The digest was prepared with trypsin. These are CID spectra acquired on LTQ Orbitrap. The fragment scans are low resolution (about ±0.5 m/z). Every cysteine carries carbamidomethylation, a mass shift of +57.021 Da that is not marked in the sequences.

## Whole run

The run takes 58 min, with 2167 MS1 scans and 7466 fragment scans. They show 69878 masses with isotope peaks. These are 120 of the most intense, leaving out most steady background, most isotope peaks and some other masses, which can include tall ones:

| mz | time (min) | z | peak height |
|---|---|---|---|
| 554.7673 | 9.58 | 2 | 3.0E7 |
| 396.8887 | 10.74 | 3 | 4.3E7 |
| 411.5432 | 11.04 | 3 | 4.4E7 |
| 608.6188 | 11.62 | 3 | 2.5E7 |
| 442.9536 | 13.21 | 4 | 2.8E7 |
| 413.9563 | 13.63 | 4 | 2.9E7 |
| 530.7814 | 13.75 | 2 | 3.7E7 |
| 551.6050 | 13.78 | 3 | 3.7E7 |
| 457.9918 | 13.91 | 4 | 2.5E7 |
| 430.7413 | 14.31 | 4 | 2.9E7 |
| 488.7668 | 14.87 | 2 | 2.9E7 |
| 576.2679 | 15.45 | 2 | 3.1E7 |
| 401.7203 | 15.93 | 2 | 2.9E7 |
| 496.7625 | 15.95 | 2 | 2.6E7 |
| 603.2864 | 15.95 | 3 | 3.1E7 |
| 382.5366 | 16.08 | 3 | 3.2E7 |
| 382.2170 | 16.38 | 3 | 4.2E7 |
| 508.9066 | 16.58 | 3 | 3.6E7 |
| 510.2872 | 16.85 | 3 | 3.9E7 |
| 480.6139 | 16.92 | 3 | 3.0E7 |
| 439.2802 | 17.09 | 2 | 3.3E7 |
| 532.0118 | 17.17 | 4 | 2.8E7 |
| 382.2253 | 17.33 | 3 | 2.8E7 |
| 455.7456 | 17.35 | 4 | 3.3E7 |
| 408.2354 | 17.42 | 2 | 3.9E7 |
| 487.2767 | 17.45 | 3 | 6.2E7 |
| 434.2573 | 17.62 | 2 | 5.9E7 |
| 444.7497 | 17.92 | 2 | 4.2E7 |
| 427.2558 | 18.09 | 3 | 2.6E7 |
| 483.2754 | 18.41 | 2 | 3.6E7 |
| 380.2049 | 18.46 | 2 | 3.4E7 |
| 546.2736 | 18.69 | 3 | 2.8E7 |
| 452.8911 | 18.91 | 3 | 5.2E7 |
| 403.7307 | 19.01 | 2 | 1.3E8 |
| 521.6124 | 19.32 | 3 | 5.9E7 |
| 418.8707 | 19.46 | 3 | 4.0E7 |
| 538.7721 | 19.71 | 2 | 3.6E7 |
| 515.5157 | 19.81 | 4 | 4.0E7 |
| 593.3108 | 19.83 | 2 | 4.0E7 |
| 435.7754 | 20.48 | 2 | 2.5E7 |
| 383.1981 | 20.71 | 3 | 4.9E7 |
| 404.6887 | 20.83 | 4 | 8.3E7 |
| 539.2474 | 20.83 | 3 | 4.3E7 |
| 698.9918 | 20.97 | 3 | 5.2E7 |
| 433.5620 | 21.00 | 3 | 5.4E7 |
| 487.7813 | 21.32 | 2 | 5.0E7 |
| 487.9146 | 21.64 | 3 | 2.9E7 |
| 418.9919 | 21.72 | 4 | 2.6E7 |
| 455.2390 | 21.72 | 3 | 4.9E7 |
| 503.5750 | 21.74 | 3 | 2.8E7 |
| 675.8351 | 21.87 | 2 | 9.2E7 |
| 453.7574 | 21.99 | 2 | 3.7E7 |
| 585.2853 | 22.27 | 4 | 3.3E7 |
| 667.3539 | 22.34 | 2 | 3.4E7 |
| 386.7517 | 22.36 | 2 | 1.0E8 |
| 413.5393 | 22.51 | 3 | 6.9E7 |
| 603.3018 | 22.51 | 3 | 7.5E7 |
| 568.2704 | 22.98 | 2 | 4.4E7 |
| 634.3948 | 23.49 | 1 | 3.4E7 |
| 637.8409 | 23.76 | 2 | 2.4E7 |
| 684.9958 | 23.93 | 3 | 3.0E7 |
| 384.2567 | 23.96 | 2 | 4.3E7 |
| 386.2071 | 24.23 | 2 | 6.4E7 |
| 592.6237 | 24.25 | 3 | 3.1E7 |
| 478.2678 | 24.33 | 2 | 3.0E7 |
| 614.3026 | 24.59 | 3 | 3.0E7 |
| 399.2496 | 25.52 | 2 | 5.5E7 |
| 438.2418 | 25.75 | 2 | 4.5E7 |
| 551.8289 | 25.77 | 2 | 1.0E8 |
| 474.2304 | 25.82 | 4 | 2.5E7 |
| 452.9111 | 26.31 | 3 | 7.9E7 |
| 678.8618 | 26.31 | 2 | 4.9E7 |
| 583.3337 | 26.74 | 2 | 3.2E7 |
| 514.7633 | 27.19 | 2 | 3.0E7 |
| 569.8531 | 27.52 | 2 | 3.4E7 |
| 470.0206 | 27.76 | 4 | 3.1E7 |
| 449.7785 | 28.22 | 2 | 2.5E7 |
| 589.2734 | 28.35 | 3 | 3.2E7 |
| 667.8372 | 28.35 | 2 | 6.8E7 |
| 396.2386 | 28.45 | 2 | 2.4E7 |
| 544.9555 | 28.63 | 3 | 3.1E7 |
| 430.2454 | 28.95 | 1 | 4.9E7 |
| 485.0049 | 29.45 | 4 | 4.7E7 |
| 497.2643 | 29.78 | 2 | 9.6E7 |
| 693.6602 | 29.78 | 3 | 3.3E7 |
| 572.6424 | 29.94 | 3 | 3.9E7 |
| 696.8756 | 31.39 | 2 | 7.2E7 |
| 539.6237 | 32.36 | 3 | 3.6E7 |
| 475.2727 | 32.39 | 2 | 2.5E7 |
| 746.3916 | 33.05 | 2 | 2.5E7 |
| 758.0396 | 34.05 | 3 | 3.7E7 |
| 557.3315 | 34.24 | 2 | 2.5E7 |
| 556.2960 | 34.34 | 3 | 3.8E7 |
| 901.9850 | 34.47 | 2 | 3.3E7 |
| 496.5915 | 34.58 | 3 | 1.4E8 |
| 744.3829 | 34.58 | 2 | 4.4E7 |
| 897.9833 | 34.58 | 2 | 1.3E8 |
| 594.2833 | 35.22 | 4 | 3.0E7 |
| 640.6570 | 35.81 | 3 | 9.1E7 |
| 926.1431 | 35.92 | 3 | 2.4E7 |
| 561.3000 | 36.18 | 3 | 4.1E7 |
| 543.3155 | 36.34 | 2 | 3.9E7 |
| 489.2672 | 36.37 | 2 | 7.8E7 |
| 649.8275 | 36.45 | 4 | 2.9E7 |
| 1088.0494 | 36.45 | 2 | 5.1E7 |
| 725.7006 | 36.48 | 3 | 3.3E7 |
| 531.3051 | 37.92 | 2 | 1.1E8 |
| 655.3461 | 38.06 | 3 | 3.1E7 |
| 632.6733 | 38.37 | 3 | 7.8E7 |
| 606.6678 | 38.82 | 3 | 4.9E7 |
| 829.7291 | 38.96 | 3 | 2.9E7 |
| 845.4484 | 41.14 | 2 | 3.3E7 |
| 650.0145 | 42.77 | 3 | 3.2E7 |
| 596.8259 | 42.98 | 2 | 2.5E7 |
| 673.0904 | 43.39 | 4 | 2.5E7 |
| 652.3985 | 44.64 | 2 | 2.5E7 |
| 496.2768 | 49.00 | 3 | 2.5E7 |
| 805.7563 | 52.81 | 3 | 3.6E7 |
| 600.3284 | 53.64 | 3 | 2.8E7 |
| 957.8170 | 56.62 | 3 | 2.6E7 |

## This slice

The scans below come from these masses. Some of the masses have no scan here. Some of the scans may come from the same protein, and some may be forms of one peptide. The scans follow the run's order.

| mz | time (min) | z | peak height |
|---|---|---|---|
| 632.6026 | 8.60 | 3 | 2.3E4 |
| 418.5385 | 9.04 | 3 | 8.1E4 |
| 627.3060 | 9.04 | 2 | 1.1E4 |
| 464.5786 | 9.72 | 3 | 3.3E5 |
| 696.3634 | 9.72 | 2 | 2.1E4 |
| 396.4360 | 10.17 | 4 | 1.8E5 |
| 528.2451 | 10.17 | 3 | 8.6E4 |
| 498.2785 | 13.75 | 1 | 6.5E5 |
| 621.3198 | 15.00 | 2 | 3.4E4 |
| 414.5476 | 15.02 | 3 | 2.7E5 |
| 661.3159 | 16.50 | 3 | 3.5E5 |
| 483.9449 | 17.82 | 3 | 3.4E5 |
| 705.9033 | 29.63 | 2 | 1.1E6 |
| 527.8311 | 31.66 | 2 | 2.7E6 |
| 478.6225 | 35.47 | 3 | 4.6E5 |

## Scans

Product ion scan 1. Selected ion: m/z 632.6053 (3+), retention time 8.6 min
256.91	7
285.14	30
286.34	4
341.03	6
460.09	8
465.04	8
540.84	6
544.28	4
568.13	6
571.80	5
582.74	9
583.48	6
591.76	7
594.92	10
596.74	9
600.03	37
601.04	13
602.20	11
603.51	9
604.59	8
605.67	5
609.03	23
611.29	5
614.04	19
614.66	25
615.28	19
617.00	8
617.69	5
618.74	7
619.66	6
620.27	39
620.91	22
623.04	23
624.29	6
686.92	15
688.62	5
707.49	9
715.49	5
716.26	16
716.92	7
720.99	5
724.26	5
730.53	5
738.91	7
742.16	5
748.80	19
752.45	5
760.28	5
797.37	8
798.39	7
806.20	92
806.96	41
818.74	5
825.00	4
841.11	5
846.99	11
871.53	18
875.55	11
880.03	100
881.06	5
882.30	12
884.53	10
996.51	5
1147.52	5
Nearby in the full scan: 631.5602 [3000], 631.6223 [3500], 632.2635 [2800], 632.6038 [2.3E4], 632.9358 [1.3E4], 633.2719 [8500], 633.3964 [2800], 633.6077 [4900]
Interpreted peaks:
y4	465.04
y9	882.30
y15 2+	748.80
y16 2+	806.20
y17 2+	880.03
b2	285.14
b5	600.03
b14 2+	716.26
b16 2+	846.99
b17 2+	875.55
b14-H2O 2+	707.49
b5 isotope	601.04
Peptide call: HFDAERGSNGGSTDCTGK (high, 99%)

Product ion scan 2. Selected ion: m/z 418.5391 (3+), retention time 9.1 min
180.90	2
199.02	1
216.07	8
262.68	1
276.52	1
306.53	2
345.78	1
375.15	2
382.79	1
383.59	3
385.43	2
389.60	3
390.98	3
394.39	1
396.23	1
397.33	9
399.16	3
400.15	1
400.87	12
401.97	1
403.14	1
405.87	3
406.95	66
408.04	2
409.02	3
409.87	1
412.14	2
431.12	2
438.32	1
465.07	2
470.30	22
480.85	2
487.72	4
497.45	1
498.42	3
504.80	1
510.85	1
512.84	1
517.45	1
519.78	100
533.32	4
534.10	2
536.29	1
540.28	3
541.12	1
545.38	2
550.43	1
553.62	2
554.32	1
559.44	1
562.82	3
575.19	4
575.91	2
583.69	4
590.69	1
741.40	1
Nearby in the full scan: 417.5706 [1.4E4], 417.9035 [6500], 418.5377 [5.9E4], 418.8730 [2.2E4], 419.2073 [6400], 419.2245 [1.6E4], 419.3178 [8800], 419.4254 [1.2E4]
Interpreted peaks:
y3	406.95
y7 2+	470.30
y8 2+	519.78
y9 2+	583.69
b2	216.07
b4-NH3	412.14
y3 isotope	408.04
Peptide call: SQVNM[Oxidation]RDM[Oxidation]LK (high, 99%)

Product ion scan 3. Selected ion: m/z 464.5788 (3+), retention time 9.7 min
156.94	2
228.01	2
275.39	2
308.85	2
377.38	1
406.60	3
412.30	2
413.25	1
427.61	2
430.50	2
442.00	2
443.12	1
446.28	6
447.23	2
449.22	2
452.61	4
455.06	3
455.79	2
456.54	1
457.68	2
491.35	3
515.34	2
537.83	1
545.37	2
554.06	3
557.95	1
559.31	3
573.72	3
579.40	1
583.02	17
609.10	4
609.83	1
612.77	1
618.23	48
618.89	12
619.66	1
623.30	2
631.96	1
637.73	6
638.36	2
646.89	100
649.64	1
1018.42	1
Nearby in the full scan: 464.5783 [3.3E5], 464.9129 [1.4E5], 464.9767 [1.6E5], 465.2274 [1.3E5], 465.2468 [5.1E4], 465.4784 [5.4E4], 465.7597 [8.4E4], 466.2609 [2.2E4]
Interpreted peaks:
y7 2+	446.28
y10 2+	583.02
y11 2+	618.23
y12 2+	646.89
b11 2+	559.31
b12 2+	623.30
y4-NH3	515.34
y10-H2O 2+	573.72
y12-H2O 2+	637.73
Peptide call: VGAGSEVEMKEKK (high, 99%)

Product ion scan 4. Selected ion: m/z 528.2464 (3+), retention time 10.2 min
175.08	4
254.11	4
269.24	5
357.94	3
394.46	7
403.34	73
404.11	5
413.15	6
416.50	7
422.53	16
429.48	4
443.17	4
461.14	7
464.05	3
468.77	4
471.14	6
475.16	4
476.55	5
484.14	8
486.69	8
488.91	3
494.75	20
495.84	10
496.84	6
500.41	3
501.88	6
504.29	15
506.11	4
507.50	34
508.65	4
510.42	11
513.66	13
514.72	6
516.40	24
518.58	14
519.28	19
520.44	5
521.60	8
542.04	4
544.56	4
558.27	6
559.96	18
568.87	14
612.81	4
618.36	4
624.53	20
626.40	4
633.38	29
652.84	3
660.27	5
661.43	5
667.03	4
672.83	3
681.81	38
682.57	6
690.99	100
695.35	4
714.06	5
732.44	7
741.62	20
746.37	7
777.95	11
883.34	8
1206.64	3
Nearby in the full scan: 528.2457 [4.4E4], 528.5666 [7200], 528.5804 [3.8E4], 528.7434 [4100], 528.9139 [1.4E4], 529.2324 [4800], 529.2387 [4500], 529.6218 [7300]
Interpreted peaks:
y7 2+	403.34
y9 2+	504.29
y10 2+	568.87
y11 2+	633.38
y11 3+	422.53
y12 2+	690.99
y13 2+	741.62
y13 3+	494.75
y10-H2O 2+	559.96
y11-H2O 2+	624.53
y12-H2O 2+	681.81
b5-H2O	558.27
Peptide call: TTDEESDGFRRGGR (high, 99%)

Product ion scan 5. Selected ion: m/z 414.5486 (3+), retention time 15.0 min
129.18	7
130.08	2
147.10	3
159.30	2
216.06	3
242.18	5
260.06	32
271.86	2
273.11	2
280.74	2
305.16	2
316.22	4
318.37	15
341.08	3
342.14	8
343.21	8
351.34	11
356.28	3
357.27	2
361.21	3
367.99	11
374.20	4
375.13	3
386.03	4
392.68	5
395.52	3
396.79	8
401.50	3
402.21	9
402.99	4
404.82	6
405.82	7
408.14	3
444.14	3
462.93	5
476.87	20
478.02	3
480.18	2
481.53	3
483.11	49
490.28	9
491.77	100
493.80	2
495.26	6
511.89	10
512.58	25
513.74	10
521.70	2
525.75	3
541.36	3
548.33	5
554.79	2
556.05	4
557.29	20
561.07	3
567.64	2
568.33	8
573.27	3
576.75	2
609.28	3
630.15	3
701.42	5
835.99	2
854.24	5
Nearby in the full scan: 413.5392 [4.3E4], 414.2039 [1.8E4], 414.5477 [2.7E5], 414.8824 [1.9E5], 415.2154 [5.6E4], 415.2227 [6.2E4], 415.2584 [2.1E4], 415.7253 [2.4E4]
Interpreted peaks:
y1	147.10
y2	260.06
y6 2+	374.20
y9 2+	521.70
y10 2+	557.29
b5	495.26
b7 2+	405.82
b9 2+	491.77
b7-H2O 2+	396.79
b9-H2O 2+ or b9-NH3 2+	483.11
Peptide call: KASAHWEGDLK (high, 99%)

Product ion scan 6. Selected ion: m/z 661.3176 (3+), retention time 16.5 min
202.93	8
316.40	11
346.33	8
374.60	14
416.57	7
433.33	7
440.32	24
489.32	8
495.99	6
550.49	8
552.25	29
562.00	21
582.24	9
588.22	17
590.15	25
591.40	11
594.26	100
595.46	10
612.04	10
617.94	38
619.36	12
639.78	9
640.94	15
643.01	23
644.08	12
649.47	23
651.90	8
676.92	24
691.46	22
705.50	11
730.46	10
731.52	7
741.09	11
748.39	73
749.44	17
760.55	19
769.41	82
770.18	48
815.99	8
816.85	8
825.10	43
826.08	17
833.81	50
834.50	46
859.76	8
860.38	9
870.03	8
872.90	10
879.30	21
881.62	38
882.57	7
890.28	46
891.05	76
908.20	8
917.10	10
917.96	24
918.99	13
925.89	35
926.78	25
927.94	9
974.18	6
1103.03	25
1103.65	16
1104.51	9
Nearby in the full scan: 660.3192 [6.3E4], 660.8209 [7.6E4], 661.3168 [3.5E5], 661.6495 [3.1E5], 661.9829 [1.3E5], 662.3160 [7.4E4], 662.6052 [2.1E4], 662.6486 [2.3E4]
Interpreted peaks:
y8	879.30
y8 2+	440.32
y10 2+	562.00
y11 2+	619.36
y12 2+	676.92
y13 2+	741.09
y15 2+	833.81
y16 2+	890.28
y16 3+	594.26
y17 2+	925.89
y17 3+	617.94
b2	202.93
b8	860.38
b9	974.18
b10	1103.65
b10 2+	552.25
y9-H2O 2+	495.99
y17-H2O 2+	917.10
b14-H2O 2+ or y14-H2O 2+	760.55
y14 2+ or b14 2+	769.41
b10 isotope	1104.51
Peptide call: MALEGKDDNEM[Oxidation]GT[Formyl]TAVKK (low, 45%); MALEGKDDNEM[Oxidation]GTT[Formyl]AVKK (low, 45%)

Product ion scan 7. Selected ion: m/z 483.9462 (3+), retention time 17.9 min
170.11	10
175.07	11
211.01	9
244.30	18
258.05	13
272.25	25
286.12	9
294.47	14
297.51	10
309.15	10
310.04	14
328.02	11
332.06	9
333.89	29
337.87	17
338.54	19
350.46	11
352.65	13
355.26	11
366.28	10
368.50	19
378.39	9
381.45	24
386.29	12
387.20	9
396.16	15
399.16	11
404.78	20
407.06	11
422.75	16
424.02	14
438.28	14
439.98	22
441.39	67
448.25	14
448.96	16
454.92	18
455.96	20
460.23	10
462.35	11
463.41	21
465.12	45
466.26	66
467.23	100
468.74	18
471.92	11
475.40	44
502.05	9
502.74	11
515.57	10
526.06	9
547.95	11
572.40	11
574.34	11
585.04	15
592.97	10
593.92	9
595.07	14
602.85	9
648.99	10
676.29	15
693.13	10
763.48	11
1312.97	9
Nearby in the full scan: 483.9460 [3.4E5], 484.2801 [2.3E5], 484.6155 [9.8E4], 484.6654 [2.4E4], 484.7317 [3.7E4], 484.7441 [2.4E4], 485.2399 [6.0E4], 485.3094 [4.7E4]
Interpreted peaks:
y4	475.40
y5	572.40
b3	366.28
b4	465.12
b7 2+	396.16
b8 2+	439.98
b6-H2O 2+	337.87
Peptide call: HIDVQVVSPTRAK (fairly high, 90%)

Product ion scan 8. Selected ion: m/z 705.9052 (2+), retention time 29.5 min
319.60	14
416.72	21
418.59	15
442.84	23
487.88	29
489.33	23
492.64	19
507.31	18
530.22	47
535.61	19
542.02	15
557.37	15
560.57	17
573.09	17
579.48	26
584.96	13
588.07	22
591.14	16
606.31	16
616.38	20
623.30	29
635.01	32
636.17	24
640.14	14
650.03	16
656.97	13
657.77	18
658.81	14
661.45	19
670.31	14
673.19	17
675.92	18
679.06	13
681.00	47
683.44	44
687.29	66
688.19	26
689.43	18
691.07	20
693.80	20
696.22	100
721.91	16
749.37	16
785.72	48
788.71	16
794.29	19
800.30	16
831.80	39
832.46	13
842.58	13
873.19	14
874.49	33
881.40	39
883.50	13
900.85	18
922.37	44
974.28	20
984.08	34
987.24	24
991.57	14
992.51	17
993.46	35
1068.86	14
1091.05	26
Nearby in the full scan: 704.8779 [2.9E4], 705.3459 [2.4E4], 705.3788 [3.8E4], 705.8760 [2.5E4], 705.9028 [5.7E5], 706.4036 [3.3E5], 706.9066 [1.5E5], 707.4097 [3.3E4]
Interpreted peaks: none
Peptide call: unknown

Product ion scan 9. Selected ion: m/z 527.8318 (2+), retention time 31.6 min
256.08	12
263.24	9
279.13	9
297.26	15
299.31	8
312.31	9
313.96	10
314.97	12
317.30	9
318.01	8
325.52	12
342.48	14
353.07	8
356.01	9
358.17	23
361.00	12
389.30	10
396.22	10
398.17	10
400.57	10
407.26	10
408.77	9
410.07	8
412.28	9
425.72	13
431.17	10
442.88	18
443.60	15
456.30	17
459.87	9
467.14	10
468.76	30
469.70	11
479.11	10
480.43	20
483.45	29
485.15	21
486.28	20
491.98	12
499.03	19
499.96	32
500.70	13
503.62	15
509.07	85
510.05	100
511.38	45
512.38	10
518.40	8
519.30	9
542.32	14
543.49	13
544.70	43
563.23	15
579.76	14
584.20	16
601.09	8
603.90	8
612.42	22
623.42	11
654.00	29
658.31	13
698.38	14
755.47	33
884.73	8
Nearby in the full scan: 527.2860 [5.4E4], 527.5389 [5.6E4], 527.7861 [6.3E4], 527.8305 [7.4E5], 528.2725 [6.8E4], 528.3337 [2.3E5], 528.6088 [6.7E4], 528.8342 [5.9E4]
Interpreted peaks:
y6	658.31
y7	755.47
y8	884.73
y8 2+	442.88
b5	510.05
b6	623.42
Peptide call: VAEPLITLAK (low, 50%)

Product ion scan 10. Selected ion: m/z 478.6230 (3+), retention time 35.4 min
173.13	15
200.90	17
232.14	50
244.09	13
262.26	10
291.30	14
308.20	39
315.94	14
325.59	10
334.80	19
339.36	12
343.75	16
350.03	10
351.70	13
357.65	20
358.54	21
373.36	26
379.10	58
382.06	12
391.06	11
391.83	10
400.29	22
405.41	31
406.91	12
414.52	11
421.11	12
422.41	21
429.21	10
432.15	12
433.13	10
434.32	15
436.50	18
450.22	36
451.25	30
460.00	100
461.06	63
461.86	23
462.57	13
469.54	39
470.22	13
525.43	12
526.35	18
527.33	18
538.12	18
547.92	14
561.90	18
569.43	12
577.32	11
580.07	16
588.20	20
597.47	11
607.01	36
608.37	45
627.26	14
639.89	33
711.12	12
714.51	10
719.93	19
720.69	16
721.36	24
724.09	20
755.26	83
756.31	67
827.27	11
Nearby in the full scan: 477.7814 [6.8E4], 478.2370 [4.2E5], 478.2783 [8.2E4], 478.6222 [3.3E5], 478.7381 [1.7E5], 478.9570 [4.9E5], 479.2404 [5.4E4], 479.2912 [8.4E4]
Interpreted peaks:
y4	460.00
y5	607.01
b5 2+	308.20
b6 2+	357.65
b7	827.27
Peptide call: SRKQDVIFSLLK (high, 99%)

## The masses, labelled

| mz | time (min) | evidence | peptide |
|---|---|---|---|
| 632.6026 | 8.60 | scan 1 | HFDAERGSNGGSTDCTGK |
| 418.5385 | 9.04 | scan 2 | SQVNM[Oxidation]RDM[Oxidation]LK |
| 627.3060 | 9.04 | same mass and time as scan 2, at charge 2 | SQVNM[Oxidation]RDM[Oxidation]LK |
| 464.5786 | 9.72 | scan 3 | VGAGSEVEMKEKK |
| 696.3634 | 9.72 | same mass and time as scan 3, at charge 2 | VGAGSEVEMKEKK |
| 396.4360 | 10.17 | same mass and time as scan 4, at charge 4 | TTDEESDGFRRGGR |
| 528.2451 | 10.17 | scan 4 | TTDEESDGFRRGGR |
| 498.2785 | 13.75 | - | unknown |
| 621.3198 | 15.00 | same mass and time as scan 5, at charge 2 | KASAHWEGDLK |
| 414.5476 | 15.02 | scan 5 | KASAHWEGDLK |
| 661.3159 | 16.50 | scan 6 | MALEGKDDNEM[Oxidation]GT[Formyl]TAVKK (site uncertain) |
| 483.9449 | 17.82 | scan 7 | HIDVQVVSPTRAK |
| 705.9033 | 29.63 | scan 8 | unknown |
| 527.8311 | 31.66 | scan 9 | VAEPLITLAK (uncertain) |
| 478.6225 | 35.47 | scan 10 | SRKQDVIFSLLK |